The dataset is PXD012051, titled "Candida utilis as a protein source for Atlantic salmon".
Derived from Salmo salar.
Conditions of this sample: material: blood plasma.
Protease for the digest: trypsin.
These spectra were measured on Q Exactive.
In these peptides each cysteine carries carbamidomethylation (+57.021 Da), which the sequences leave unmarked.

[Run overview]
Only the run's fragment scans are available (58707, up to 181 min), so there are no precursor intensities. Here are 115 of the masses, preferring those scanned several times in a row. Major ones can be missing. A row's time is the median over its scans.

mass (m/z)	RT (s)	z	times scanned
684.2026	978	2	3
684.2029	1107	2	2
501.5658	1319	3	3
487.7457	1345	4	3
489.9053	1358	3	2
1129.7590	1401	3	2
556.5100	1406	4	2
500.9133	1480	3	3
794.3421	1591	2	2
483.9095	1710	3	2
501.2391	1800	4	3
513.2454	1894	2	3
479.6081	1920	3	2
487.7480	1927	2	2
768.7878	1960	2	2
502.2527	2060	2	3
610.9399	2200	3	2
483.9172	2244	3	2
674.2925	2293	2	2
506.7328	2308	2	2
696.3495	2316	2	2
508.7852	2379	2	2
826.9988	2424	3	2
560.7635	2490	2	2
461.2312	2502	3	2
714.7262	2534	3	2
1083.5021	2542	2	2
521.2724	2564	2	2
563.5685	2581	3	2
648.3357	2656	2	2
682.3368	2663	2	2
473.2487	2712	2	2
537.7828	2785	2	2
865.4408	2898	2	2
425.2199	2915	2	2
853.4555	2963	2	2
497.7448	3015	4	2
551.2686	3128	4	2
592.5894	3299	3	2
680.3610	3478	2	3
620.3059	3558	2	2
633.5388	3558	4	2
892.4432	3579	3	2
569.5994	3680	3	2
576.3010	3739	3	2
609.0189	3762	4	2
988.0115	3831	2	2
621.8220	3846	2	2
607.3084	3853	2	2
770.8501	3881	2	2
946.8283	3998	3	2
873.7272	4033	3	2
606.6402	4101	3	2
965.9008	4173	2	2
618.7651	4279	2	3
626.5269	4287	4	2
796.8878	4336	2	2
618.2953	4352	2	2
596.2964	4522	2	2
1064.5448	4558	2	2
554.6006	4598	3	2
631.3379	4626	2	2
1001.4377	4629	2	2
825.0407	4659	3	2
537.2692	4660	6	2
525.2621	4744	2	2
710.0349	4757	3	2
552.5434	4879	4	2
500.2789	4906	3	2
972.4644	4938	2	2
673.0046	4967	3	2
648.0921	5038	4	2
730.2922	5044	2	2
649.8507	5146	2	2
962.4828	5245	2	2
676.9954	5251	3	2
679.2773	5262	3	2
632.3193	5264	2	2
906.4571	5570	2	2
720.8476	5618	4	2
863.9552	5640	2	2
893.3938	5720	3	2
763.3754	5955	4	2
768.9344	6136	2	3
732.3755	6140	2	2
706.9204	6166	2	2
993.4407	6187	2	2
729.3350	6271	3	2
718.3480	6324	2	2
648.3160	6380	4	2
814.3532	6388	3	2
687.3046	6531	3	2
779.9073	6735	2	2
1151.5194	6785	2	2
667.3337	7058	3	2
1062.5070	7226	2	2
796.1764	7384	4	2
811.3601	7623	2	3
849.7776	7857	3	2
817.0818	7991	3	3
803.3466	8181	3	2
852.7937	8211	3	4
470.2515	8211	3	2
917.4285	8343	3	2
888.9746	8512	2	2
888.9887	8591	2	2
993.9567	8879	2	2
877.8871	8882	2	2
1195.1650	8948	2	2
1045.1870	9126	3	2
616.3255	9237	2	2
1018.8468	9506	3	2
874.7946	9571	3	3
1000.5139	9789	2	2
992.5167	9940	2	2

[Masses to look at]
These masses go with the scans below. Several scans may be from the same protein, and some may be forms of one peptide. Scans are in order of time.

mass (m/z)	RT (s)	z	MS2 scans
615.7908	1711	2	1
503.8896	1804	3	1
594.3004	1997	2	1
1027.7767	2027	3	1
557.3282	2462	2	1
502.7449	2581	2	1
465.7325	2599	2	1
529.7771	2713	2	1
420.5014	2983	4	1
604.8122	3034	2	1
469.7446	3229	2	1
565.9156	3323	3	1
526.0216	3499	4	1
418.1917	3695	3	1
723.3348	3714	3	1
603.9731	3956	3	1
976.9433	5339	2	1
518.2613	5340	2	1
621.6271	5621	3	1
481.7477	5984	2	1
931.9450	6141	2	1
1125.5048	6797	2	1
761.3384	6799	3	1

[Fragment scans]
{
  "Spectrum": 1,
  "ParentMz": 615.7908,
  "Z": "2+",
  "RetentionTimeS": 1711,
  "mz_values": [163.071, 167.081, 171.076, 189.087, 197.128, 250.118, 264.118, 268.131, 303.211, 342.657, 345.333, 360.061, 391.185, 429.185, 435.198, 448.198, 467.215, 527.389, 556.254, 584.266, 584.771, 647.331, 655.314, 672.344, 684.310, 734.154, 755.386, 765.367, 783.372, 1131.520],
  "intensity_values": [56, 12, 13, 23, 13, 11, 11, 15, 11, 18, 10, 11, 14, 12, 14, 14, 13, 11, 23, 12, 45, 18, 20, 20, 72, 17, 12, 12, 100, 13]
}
Putative peptide: VPGTHYQPSTSG
Probability correct: 99%
From: Fibrinogen alpha chain (LOC106578169, A0A1S3N9Y0)
Peaks accounted for: y2 = 163.071; b2 = 197.128; y3 = 264.118; internal HYQ = 429.185; y5 = 448.198; b6 = 655.314; internal PGTHYQ = 684.310; b7-H2O = 765.367; b7 = 783.372; y11 = 1131.520

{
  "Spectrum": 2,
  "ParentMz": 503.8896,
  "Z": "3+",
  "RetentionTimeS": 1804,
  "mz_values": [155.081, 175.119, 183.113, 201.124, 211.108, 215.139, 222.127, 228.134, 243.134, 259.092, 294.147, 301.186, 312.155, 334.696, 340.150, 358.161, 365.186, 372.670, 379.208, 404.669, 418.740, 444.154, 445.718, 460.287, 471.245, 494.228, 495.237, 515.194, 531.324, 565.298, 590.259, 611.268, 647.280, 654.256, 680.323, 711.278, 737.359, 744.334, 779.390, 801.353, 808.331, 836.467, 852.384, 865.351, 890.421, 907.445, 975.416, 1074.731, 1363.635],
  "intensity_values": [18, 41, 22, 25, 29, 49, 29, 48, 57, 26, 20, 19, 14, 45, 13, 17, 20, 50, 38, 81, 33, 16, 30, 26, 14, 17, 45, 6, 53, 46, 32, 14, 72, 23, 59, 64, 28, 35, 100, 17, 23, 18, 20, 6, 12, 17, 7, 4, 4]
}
Putative peptide: IEEVSSGPGCEAM(ox)K
Probability correct: 99%
From: Fibrinogen alpha chain (LOC106578169, A0A1S3N9Y0)
Peaks accounted for: a2 = 215.139; b2 = 243.134; y2 = 294.147; y3-CH4SO = 301.186; internal EEV-H2O = 340.150; internal EEV = 358.161; y3 = 365.186; y7-CH4SO++ = 372.670; y7++ = 404.669; internal PGCE = 444.154; b4 = 471.245; y4 = 494.228; internal PGCEA = 515.194; y5-CH4SO = 590.259; y6-CH4SO = 647.280; y5 = 654.256; y6 = 711.278; y7-CH4SO = 744.334; y8-CH4SO = 801.353; y7 = 808.331; y8 = 865.351; y10-CH4SO = 975.416
Another precursor seems to contribute: VQVDMMKR/2 at m/z 503.76, with y1 = 175.119; b2 = 228.134; y4 = 565.298; y5 = 680.323; y6 = 779.390; y7 = 907.445

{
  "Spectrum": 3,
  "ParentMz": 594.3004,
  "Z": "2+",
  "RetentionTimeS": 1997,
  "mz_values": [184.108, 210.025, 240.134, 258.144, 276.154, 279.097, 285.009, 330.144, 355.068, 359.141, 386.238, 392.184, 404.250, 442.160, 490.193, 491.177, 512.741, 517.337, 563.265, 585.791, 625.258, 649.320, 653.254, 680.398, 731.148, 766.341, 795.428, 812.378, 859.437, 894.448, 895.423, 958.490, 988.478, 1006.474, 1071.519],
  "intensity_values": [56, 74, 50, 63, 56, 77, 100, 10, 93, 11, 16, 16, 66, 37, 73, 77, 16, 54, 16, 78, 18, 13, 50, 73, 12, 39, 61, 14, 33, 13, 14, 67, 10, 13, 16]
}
Putative peptide: QTYDYLKEK
Probability correct: 99%
From: Fibrinogen alpha chain (LOC106578169, A0A1S3N9Y0)
Peaks accounted for: y2-H2O = 258.144; y2 = 276.154; internal YD = 279.097; y3-H2O = 386.238; internal DYL = 392.184; y3 = 404.250; internal YDY = 442.160; b4-H2O = 490.193; b4-NH3 = 491.177; b8-NH3++ = 512.741; y4 = 517.337; p-NH3++ = 585.791; b5-H2O = 653.254; y5 = 680.398; b6-H2O = 766.341; y6 = 795.428; b7-H2O = 894.448; b7-NH3 = 895.423; y7 = 958.490

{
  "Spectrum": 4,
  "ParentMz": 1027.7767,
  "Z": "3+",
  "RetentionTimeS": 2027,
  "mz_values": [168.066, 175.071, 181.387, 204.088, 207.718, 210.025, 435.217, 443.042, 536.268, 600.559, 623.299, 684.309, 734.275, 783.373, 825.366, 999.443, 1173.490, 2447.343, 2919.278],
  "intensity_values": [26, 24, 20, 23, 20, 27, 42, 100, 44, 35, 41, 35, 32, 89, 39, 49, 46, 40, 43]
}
Putative peptide: VPGTHYQPSTSGSSSSSSSSSSSSW(ox)STGSGSK
Probability correct: 40%
From: Fibrinogen alpha chain (LOC106578169, A0A1S3N9Y0), if the peptide is right
Peaks accounted for: internal SS = 175.071; y5 = 435.217; y6 = 536.268; y7 = 623.299; internal PGTHYQ = 684.309; b7 = 783.373; y8 = 825.366; y10 = 999.443; y12 = 1173.490

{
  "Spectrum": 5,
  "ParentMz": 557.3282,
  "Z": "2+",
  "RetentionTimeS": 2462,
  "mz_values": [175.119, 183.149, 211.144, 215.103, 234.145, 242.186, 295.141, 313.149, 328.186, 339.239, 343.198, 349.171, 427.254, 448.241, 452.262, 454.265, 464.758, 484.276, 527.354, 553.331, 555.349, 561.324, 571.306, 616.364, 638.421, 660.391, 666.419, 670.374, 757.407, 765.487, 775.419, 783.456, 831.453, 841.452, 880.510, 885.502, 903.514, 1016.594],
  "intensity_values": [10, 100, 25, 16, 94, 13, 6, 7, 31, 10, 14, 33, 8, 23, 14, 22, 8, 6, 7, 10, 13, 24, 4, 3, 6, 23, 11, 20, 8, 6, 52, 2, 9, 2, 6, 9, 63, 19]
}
Putative peptide: PLKDVLVDSK
Probability correct: 99%
From: Fibrinogen alpha chain (LOC106578169, A0A1S3N9Y0)
Peaks accounted for: a2 = 183.149; b2 = 211.144; internal DV = 215.103; y2 = 234.145; internal LK = 242.186; internal DVL = 328.186; b3 = 339.239; internal KDV = 343.198; y3 = 349.171; internal DVLV = 427.254; y4 = 448.241; y8++ = 452.262; b4 = 454.265; b9++ = 484.276; b5 = 553.331; y5 = 561.324; a6 = 638.421; y6 = 660.391; b6 = 666.419; y7-H2O = 757.407; b7 = 765.487; y7 = 775.419; b8 = 880.510; y8-H2O = 885.502; y8 = 903.514; y9 = 1016.594

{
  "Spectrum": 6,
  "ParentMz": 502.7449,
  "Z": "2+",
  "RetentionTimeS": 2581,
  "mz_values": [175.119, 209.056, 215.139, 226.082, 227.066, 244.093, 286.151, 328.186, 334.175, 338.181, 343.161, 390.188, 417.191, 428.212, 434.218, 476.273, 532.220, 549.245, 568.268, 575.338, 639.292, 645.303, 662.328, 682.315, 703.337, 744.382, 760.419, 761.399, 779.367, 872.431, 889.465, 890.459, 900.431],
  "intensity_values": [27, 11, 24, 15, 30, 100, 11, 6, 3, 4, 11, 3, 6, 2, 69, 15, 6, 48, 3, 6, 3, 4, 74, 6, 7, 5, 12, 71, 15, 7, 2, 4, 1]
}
Putative peptide: DQVIDMQR
Probability correct: 99%
From: Fibrinogen alpha chain (LOC106578169, A0A1S3N9Y0)
Peaks accounted for: y1 = 175.119; b2-H2O = 226.082; b2-NH3 = 227.066; b2 = 244.093; y2-NH3 = 286.151; internal VID = 328.186; b3 = 343.161; y3-NH3 = 417.191; y3 = 434.218; y4-NH3 = 532.220; y4 = 549.245; y5-NH3 = 645.303; y5 = 662.328; y6 = 761.399; y7-NH3 = 872.431
Another precursor seems to contribute: IENAVSELK/2 at m/z 501.78, with b4 = 428.212; y4 = 476.273; y5 = 575.338; y7 = 760.419; y8 = 889.465

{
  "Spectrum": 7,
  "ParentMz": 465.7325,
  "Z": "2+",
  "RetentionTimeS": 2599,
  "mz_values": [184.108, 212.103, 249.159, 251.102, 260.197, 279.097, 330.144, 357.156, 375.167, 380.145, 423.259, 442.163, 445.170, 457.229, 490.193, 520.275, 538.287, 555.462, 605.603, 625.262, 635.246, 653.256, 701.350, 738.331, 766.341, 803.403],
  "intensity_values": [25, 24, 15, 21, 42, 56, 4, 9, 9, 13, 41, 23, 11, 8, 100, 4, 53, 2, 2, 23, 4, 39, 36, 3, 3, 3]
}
Against scan 3, this peptide measures about 257.14 Da lighter. Moved by the same mass: scan 3's y4 to 260.197 (y2 here), y5 to 423.259 (y3 here), y6 to 538.287 (y4 here), y7 to 701.350 (y5 here).
Putative peptide: QTYDYLK
Probability correct: 99%
From: Fibrinogen alpha chain (LOC106578169, A0A1S3N9Y0)
Peaks accounted for: b2-H2O = 212.103; internal YD-CO = 251.102; y2 = 260.197; internal YD = 279.097; b3-H2O = 375.167; internal TYD = 380.145; y3 = 423.259; internal YDY = 442.163; b4-H2O = 490.193; y4-H2O = 520.275; y4 = 538.287; b5-H2O = 653.256; y5 = 701.350; b6-H2O = 766.341

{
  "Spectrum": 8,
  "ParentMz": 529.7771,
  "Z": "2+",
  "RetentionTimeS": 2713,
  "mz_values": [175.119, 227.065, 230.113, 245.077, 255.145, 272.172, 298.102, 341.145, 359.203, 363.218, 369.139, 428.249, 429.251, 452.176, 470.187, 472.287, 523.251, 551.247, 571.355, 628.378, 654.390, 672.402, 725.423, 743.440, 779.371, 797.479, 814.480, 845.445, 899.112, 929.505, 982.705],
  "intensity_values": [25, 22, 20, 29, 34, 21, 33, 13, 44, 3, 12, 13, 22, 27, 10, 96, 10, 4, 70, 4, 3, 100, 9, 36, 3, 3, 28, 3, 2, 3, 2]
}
Putative peptide: EDAATVLSPR
Probability correct: 99%
From: Fibrinogen alpha chain (LOC106578169, A0A1S3N9Y0)
Peaks accounted for: y1 = 175.119; b2-H2O = 227.065; b2 = 245.077; y2-NH3 = 255.145; y2 = 272.172; b3-H2O = 298.102; y3 = 359.203; y7-H2O++ = 363.218; b4-H2O = 369.139; b5-H2O = 470.187; y4 = 472.287; y5 = 571.355; y6-H2O = 654.390; y6 = 672.402; y7-H2O = 725.423; y7 = 743.440; y8 = 814.480; y9 = 929.505

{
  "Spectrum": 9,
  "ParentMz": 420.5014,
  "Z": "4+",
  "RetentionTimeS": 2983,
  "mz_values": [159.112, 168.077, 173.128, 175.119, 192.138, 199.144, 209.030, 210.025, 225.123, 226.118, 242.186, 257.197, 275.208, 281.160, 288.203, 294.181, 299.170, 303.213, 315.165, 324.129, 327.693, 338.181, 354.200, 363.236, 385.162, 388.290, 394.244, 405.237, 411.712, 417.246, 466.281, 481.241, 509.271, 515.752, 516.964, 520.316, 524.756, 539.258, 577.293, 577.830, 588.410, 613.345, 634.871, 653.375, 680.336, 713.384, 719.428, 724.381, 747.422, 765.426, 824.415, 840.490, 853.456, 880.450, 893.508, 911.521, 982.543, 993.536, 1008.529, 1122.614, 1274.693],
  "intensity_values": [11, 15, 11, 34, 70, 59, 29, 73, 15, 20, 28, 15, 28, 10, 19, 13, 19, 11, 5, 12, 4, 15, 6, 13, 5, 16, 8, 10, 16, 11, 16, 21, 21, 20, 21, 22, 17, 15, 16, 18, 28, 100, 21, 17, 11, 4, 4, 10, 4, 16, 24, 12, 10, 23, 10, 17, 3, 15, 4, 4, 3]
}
Putative peptide: IQGLLDKADHSLLKK
Probability correct: 99%
From: Fibrinogen alpha chain (LOC106578169, A0A1S3N9Y0)
Peaks accounted for: b2-NH3 = 225.123; y2-H2O = 257.197; y2 = 275.208; b3-H2O = 281.160; b3 = 299.170; y6++ = 363.236; y3 = 388.290; b4-H2O = 394.244; y9++ = 520.316; y10++ = 577.830; y5 = 588.410; y13++ = 719.428; y7 = 840.490; y8-H2O = 893.508; y8 = 911.521; b12-NH3 = 1274.693

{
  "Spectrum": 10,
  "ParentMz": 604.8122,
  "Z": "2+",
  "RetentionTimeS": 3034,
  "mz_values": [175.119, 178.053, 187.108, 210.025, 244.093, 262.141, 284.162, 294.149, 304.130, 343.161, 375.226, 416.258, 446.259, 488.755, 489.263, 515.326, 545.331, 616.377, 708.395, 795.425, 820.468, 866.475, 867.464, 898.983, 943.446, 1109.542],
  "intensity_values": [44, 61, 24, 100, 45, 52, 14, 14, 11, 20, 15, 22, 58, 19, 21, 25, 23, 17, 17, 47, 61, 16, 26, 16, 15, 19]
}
Putative peptide: VDQASYVALDK
Probability correct: 99%
From: Fibrinogen alpha chain (LOC106578169, A0A1S3N9Y0)
Peaks accounted for: a2 = 187.108; y2 = 262.141; b3 = 343.161; y3 = 375.226; y4 = 446.259; y9-H2O++ = 488.755; y5 = 545.331; y6 = 708.395; y7 = 795.425; y8 = 866.475; y10 = 1109.542

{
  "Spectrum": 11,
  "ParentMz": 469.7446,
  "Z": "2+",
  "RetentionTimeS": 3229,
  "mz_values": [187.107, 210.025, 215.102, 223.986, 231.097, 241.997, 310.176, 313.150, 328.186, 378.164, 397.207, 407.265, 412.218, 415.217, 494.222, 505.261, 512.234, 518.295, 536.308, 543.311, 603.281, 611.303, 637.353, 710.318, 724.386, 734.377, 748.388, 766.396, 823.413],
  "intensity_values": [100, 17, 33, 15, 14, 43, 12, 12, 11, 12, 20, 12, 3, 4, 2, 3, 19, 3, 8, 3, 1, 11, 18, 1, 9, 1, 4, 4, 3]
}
Putative peptide: DVLVDSKY
Probability correct: 99%
From: Fibrinogen alpha chain (LOC106578169, A0A1S3N9Y0)
Peaks accounted for: a2 = 187.107; b2 = 215.102; y2 = 310.176; b3 = 328.186; y3 = 397.207; internal LVDS = 415.217; y4-H2O = 494.222; y4 = 512.234; y5 = 611.303; y6 = 724.386

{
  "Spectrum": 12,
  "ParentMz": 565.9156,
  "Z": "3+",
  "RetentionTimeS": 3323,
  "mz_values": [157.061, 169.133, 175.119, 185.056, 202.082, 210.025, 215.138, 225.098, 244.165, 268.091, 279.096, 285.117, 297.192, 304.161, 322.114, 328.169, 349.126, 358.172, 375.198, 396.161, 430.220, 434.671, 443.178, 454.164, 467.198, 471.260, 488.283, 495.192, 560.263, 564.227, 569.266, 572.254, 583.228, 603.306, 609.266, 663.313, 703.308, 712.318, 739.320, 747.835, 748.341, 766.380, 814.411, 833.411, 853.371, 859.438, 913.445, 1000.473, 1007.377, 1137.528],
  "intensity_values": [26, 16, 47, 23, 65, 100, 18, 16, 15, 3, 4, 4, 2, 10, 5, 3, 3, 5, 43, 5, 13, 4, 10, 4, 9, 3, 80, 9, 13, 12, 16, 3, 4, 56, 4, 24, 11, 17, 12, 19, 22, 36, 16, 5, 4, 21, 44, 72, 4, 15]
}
Putative peptide: SNAGNDHSFYDLAER
Probability correct: 99%
From: Fibrinogen alpha chain (LOC106578169, A0A1S3N9Y0)
Peaks accounted for: y1 = 175.119; b2-NH3 = 185.056; b2 = 202.082; internal HS = 225.098; internal YD = 279.096; y2 = 304.161; y3-NH3 = 358.172; y3 = 375.198; y4-NH3 = 471.260; y4 = 488.283; y9-H2O++ = 560.263; y9++ = 569.266; y5 = 603.306; y12-H2O++ = 703.308; y12++ = 712.318; y13-NH3++ = 739.320; y13++ = 747.835; y13++ isotope = 748.341; y6 = 766.380; y7 = 913.445; y8 = 1000.473; y9 = 1137.528

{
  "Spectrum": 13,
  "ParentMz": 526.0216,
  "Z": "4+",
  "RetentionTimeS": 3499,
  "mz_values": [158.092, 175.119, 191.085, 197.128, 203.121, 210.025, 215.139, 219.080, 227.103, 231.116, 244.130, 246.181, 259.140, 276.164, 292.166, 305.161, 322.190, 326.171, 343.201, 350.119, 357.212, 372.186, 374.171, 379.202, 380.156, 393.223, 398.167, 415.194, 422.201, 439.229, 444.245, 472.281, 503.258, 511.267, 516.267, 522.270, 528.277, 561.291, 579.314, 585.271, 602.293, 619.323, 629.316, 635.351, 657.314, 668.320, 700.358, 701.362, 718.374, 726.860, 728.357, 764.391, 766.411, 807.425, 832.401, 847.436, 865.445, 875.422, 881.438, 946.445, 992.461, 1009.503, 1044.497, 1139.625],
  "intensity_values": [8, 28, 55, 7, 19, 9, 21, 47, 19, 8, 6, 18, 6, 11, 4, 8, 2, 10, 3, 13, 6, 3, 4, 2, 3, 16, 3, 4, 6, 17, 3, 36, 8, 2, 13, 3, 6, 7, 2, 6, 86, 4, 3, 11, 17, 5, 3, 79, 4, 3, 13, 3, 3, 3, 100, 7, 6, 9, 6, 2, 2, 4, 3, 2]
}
Putative peptide: YKSSLAGEQKQDFFPEVK
Probability correct: 90%
From: Fibrinogen alpha chain (LOC106578169, A0A1S3N9Y0)
Peaks accounted for: y2 = 246.181; b2 = 292.166; internal PEV = 326.171; y3-H2O = 357.212; internal KQD = 372.186; internal FPE = 374.171; b3 = 379.202; y4 = 472.281; b5 = 579.314; b11-NH3++ = 602.293; b12++ = 668.320; y6 = 766.411; y7 = 881.438; b9-H2O = 946.445; y8-NH3 = 992.461; y8 = 1009.503

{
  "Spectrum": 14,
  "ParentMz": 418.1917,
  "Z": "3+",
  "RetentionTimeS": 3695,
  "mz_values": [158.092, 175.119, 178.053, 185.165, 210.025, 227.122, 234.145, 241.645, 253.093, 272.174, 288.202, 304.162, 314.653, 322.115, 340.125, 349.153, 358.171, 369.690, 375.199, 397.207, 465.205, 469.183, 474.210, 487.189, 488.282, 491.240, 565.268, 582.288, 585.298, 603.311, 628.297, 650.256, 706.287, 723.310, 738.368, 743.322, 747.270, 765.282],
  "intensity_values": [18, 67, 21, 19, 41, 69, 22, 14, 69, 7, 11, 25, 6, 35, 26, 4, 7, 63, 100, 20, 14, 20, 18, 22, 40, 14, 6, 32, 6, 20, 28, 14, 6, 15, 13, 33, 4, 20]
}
Relative to scan 12, the neutral mass is about 443.17 Da lighter. The peaks in common include scan 12's y1, y2, y3, y4 and y5.
Putative peptide: DHSFYDLAER
Probability correct: 99%
From: Fibrinogen alpha chain (LOC106578169, A0A1S3N9Y0)
Peaks accounted for: y1-NH3 = 158.092; y1 = 175.119; b2 = 253.093; y2 = 304.162; b3-H2O = 322.115; b3 = 340.125; y3-NH3 = 358.171; y3 = 375.199; b4-H2O = 469.183; b4 = 487.189; y4 = 488.282; y5-H2O = 585.298; y5 = 603.311; b5 = 650.256; b6-H2O = 747.270; b6 = 765.282

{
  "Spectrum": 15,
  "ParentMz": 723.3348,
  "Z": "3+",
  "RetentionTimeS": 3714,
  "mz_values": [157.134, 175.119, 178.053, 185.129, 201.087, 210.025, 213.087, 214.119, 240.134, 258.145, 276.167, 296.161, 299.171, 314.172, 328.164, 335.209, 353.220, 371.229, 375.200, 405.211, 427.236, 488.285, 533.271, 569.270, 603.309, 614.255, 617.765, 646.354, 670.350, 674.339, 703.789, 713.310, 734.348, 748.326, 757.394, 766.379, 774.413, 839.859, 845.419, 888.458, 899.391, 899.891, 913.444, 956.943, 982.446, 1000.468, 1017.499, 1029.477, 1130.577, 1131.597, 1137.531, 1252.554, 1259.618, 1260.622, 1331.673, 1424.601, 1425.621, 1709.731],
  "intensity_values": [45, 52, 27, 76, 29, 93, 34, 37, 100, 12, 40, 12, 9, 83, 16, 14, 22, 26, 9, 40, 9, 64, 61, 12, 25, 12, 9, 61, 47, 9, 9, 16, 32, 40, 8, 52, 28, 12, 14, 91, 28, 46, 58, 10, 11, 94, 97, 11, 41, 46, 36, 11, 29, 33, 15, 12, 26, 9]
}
Compared with scan 12, this peptide measures about 472.26 Da heavier. Shared peaks include that scan's y3, y4, y5, y6, y7, y8, y9 and y9++.
Putative peptide: EKLTSNAGN(deam)DHSFYDLAER
Probability correct: 70%
Other candidates: EKLTSN(deam)AGNDHSFYDLAER [20%]
Localization is not certain.
From: Fibrinogen alpha chain (LOC106578169, A0A1S3N9Y0)
Peaks accounted for (top candidate): y1 = 175.119; b2-H2O = 240.134; b2 = 258.145; internal LAE-H2O = 296.161; internal LAE = 314.172; b3-H2O = 353.220; b3 = 371.229; y3 = 375.200; y4 = 488.285; y9++ = 569.270; y5 = 603.309; y13++ = 748.326; y6 = 766.379; y15-H2O++ = 839.859; y16++ = 899.391; y16++ isotope = 899.891; y7 = 913.444; y8 = 1000.468; y9 = 1137.531; y10 = 1252.554; y12 = 1424.601

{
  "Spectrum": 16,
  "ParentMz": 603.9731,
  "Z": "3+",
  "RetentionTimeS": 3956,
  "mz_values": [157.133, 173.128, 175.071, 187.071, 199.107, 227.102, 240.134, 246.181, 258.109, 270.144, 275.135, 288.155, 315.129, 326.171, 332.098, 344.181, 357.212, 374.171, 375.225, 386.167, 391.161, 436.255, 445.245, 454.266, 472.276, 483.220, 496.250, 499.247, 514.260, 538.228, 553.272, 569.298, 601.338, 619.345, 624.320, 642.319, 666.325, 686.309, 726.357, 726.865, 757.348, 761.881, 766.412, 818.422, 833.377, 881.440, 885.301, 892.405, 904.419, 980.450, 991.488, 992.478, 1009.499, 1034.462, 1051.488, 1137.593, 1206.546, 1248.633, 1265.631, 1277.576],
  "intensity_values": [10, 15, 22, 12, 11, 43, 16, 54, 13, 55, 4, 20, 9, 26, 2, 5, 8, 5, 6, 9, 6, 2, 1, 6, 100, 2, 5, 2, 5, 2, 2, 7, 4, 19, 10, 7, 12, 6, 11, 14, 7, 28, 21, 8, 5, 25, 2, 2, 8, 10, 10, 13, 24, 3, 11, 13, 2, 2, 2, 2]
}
Relative to scan 13, the neutral mass is about 291.16 Da lighter. Recurring here: that scan's y2, y4, y6, y7 and y8. Moved by the same mass: that scan's b5 to 288.155 (b3 here).
Putative peptide: SSLAGEQKQDFFPEVK
Probability correct: 99%
From: Fibrinogen alpha chain (LOC106578169, A0A1S3N9Y0)
Peaks accounted for: b2 = 175.071; internal GE = 187.071; internal PE-CO = 199.107; internal PE = 227.102; y2 = 246.181; internal EQ = 258.109; b3-H2O = 270.144; b3 = 288.155; internal GEQ = 315.129; internal PEV = 326.171; y3-H2O = 357.212; internal FPE = 374.171; y3 = 375.225; internal AGEQ = 386.167; internal QDF = 391.161; y4-H2O = 454.266; y4 = 472.276; y8-H2O++ = 496.250; internal EQKQ = 514.260; internal QDFF = 538.228; y9++ = 569.298; y5-H2O = 601.338; y5 = 619.345; y10-H2O++ = 624.320; y12++ = 726.357; y12++ isotope = 726.865; y13++ = 761.881; y6 = 766.412; y14++ = 818.422; y7 = 881.440; y8-H2O = 991.488; y8-NH3 = 992.478; y8 = 1009.499; y9 = 1137.593; y10-NH3 = 1248.633

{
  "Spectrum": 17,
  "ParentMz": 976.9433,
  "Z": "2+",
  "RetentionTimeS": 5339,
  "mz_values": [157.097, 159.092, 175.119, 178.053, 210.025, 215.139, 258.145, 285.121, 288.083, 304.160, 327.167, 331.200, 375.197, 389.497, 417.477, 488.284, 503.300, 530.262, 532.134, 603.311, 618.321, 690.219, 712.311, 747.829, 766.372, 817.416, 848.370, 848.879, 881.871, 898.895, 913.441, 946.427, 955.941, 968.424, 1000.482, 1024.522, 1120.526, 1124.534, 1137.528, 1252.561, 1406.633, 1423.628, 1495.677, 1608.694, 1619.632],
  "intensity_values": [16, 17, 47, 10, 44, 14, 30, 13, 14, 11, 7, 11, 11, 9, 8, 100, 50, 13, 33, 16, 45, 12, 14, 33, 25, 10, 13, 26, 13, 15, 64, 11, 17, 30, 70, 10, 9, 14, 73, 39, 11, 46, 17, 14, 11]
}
Compared with scan 12, the neutral mass is about 257.15 Da heavier. The peaks in common include that scan's y4, y5, y6, y7, y8, y9, y12++ and y13++.
Putative peptide: (carb)-LTSNAGNDHSFYDLAER
Probability correct: 90%
From: Fibrinogen alpha chain (LOC106578169, A0A1S3N9Y0)
Peaks accounted for: b1 = 157.097; y1 = 175.119; b2 = 258.145; y2 = 304.160; b3-H2O = 327.167; y3 = 375.197; y4 = 488.284; b5 = 530.262; y5 = 603.311; y12++ = 712.311; y13++ = 747.829; y6 = 766.372; y15++ = 848.370; y16++ = 898.895; y7 = 913.441; p-NH3++ = 968.424; y8 = 1000.482; y9-NH3 = 1120.526; y9 = 1137.528; y10 = 1252.561; y12 = 1423.628; y14 = 1608.694

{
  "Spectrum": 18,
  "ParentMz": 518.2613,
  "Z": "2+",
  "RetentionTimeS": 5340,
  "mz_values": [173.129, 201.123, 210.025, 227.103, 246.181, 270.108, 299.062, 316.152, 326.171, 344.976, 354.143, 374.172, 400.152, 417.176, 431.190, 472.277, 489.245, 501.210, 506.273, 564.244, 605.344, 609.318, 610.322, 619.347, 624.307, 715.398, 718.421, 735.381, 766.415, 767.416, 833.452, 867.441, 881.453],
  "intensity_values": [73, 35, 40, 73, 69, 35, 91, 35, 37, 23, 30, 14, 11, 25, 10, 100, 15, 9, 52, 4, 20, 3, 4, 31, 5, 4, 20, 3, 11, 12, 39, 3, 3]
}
Compared with scan 16, the neutral mass is about 774.39 Da lighter. Shared peaks include that scan's y2, y4, y5, y6 and y7.
Putative peptide: (+26)-QDFFPEVK
Probability correct: 90%
From: Fibrinogen alpha chain (LOC106578169, A0A1S3N9Y0)
Peaks accounted for: y2 = 246.181; b2 = 270.108; internal PEV = 326.171; internal FPE = 374.172; b3-NH3 = 400.152; b3 = 417.176; y4 = 472.277; b4 = 564.244; y5 = 619.347; y6 = 766.415; y7 = 881.453

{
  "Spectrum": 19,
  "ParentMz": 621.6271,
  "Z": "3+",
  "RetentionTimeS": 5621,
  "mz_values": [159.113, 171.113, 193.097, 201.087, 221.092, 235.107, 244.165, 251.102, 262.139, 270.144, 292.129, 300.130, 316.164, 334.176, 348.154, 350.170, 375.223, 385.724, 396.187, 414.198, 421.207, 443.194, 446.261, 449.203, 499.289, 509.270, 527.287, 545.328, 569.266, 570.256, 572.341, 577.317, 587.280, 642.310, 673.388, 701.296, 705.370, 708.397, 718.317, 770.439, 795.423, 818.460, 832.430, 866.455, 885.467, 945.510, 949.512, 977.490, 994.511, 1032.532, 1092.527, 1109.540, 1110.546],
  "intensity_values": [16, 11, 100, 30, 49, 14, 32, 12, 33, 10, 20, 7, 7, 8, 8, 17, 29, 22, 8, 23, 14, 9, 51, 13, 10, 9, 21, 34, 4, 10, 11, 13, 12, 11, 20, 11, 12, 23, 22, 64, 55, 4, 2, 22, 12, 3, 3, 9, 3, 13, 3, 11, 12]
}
Against scan 10, the neutral mass is about 654.25 Da heavier. Recurring here: that scan's y2, y3, y4, y5, y6, y7, y8 and y10.
Putative peptide: GYAEFSVDQASYVALDK
Probability correct: 90%
From: Fibrinogen alpha chain (LOC106578169, A0A1S3N9Y0)
Peaks accounted for: internal VA = 171.113; a2 = 193.097; internal AE = 201.087; b2 = 221.092; internal YA = 235.107; internal SY = 251.102; y2 = 262.139; b3 = 292.129; internal FSV-H2O = 316.164; internal FSV = 334.176; internal AEF = 348.154; internal SYV = 350.170; y3 = 375.223; internal VDQA = 414.198; internal ASYV = 421.207; y4 = 446.261; internal FSVD = 449.203; y5 = 545.328; y6 = 708.397; y7 = 795.423; y8 = 866.455; y9-NH3 = 977.490; y9 = 994.511; y10-NH3 = 1092.527; y10 = 1109.540; y10 isotope = 1110.546

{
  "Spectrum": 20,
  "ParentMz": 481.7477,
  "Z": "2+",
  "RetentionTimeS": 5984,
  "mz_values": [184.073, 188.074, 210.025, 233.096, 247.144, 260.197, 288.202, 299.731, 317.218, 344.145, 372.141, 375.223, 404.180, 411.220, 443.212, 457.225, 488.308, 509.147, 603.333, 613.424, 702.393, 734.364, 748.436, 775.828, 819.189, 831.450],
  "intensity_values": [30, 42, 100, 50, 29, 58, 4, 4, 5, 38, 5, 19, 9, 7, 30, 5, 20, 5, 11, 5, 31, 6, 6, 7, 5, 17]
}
Putative peptide: MEVDIDIK
Probability correct: 99%
From: Fibrinogen alpha chain (LOC106578169, A0A1S3N9Y0)
Peaks accounted for: a2 = 233.096; y2 = 260.197; internal EVD = 344.145; y3 = 375.223; internal VDID = 443.212; y4 = 488.308; y5 = 603.333; y7 = 831.450

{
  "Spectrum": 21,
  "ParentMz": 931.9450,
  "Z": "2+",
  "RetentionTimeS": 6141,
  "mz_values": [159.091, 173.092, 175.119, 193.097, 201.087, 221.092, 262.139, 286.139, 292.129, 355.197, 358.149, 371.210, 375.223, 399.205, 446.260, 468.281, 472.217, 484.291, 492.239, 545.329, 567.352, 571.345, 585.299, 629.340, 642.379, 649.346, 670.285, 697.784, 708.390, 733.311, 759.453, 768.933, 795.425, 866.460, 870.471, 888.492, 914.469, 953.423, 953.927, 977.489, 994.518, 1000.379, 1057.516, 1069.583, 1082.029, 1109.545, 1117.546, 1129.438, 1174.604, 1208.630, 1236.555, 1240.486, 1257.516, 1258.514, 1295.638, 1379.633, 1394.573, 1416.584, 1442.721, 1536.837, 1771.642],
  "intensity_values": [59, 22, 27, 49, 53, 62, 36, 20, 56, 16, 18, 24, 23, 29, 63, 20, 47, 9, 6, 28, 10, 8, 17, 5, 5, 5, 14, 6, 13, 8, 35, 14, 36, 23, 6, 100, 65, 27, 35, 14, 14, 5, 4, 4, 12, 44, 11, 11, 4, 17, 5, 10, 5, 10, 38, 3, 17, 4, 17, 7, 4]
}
Same neutral mass as scan 19, at another charge, but 9 min later. Shared peaks include that scan's y3, y4, y5, y6, y7, y8, y9 and y10.
Putative peptide: GYAEFSVDQASYVALDK
Probability correct: 99%
From: Fibrinogen alpha chain (LOC106578169, A0A1S3N9Y0)
Peaks accounted for: a2 = 193.097; b2 = 221.092; y2 = 262.139; b3 = 292.129; y3 = 375.223; y4 = 446.260; y5 = 545.329; y6 = 708.390; y7 = 795.425; y8 = 866.460; y9-NH3 = 977.489; y9 = 994.518; y10 = 1109.545; y12 = 1295.638; y13 = 1442.721

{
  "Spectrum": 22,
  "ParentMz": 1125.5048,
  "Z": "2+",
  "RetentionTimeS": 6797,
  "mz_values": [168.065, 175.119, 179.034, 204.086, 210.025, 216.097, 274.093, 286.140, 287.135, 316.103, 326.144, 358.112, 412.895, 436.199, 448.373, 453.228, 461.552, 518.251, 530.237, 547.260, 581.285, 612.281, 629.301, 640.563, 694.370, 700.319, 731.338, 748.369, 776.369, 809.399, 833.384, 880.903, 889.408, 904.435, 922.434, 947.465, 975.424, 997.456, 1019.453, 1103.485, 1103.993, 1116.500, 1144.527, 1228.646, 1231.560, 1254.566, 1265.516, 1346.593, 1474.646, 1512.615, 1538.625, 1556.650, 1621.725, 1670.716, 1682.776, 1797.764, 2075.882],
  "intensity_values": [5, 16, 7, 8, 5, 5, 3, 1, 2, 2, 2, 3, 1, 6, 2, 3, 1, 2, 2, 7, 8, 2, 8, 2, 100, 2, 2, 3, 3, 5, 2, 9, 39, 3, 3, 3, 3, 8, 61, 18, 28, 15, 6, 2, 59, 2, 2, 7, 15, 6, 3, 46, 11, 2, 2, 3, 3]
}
Putative peptide: TGGAADRFGADSFGMDLGAFMR
Probability correct: 99%
From: Fibrinogen alpha chain (LOC106578169, A0A1S3N9Y0)
Peaks accounted for: y1 = 175.119; b3 = 216.097; internal DLG = 286.140; b4 = 287.135; y3-NH3 = 436.199; y3 = 453.228; y5 = 581.285; b7-NH3 = 612.281; b7 = 629.301; y6 = 694.370; y13-H2O++ = 700.319; a8 = 748.369; b8 = 776.369; y7 = 809.399; b9 = 833.384; y16-NH3++ = 880.903; y16++ = 889.408; b10 = 904.435; y8-H2O = 922.434; y9 = 997.456; b11 = 1019.453; p-H2O++ = 1116.500; y10 = 1144.527; y11 = 1231.560; y12 = 1346.593; y14 = 1474.646; b16-H2O = 1538.625; b16 = 1556.650; y15 = 1621.725; b19 = 1797.764; b21 = 2075.882

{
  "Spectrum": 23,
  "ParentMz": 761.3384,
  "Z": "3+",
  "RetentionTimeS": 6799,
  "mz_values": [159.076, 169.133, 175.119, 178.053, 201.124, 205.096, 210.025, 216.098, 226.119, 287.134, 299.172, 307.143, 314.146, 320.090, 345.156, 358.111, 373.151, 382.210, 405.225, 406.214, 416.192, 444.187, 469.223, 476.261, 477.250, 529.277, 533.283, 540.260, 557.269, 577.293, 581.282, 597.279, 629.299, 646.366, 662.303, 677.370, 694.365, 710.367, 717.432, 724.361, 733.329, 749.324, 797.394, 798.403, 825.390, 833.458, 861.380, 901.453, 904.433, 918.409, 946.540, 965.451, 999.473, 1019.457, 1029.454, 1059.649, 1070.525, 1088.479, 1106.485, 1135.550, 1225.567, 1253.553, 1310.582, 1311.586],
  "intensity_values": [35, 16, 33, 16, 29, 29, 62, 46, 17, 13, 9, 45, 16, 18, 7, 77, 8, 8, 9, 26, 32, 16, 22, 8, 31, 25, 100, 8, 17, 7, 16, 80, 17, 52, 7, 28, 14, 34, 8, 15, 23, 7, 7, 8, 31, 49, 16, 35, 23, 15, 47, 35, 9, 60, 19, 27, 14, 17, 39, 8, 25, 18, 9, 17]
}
Relative to scan 22, this peptide measures about 32.00 Da heavier. Recurring here: scan 22's b3, b4, b7, b10, b11 and y1. Shifted by that mass: scan 22's y9 to 1029.454.
Putative peptide: TGGAADRFGADSFGM(ox)DLGAFM(ox)R
Probability correct: 99%
From: Fibrinogen alpha chain (LOC106578169, A0A1S3N9Y0)
Peaks accounted for: b2 = 159.076; y1 = 175.119; b3 = 216.098; b4 = 287.134; internal GM(ox)D = 320.090; y3-CH4SO = 405.225; y3 = 469.223; y4-CH4SO = 476.261; y5-CH4SO = 533.283; y4 = 540.260; y5 = 597.279; b7 = 629.299; y6-CH4SO = 646.366; y6 = 710.367; y7 = 825.390; b10 = 904.433; y9-CH4SO = 965.451; b11 = 1019.457; y9 = 1029.454; b12-H2O = 1088.479; b12 = 1106.485; a13 = 1225.567; b13 = 1253.553; b14 = 1310.582

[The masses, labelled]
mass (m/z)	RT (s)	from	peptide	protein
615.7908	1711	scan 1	VPGTHYQPSTSG	Fibrinogen alpha chain (A0A1S3N9Y0)
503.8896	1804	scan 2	IEEVSSGPGCEAM(ox)K	Fibrinogen alpha chain (A0A1S3N9Y0)
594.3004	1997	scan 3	QTYDYLKEK	Fibrinogen alpha chain (A0A1S3N9Y0)
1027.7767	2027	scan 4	VPGTHYQPSTSGSSSSSSSSSSSSW(ox)STGSGSK (only a guess)	Fibrinogen alpha chain (A0A1S3N9Y0), if the peptide is right
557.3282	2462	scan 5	PLKDVLVDSK	Fibrinogen alpha chain (A0A1S3N9Y0)
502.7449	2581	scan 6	DQVIDMQR	Fibrinogen alpha chain (A0A1S3N9Y0)
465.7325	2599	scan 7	QTYDYLK	Fibrinogen alpha chain (A0A1S3N9Y0)
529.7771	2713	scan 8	EDAATVLSPR	Fibrinogen alpha chain (A0A1S3N9Y0)
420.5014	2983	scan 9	IQGLLDKADHSLLKK	Fibrinogen alpha chain (A0A1S3N9Y0)
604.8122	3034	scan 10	VDQASYVALDK	Fibrinogen alpha chain (A0A1S3N9Y0)
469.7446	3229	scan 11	DVLVDSKY	Fibrinogen alpha chain (A0A1S3N9Y0)
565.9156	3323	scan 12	SNAGNDHSFYDLAER	Fibrinogen alpha chain (A0A1S3N9Y0)
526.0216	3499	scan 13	YKSSLAGEQKQDFFPEVK	Fibrinogen alpha chain (A0A1S3N9Y0)
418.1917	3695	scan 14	DHSFYDLAER	Fibrinogen alpha chain (A0A1S3N9Y0)
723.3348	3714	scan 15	EKLTSNAGN(deam)DHSFYDLAER (site uncertain)	Fibrinogen alpha chain (A0A1S3N9Y0)
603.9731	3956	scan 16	SSLAGEQKQDFFPEVK	Fibrinogen alpha chain (A0A1S3N9Y0)
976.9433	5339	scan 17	(carb)-LTSNAGNDHSFYDLAER	Fibrinogen alpha chain (A0A1S3N9Y0)
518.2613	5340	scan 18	(+26)-QDFFPEVK	Fibrinogen alpha chain (A0A1S3N9Y0)
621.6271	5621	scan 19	GYAEFSVDQASYVALDK	Fibrinogen alpha chain (A0A1S3N9Y0)
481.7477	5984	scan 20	MEVDIDIK	Fibrinogen alpha chain (A0A1S3N9Y0)
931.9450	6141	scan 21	GYAEFSVDQASYVALDK	Fibrinogen alpha chain (A0A1S3N9Y0)
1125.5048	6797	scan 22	TGGAADRFGADSFGMDLGAFMR	Fibrinogen alpha chain (A0A1S3N9Y0)
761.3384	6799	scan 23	TGGAADRFGADSFGM(ox)DLGAFM(ox)R	Fibrinogen alpha chain (A0A1S3N9Y0)

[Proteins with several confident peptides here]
- Scans 1, 2, 3, 5, 6, 7, 8, 9, 10, 11, 12, 13, 14, 15, 16, 17, 18, 19, 20, 21, 22 and 23: 20 peptides of Fibrinogen alpha chain (LOC106578169, A0A1S3N9Y0). These scans cover residues 20-29, 67-81, 105-130, 158-173, 183-199, 225-252, 274-285, 385-398 and 446-467 of its 503 residues. Scan 4 may belong here too.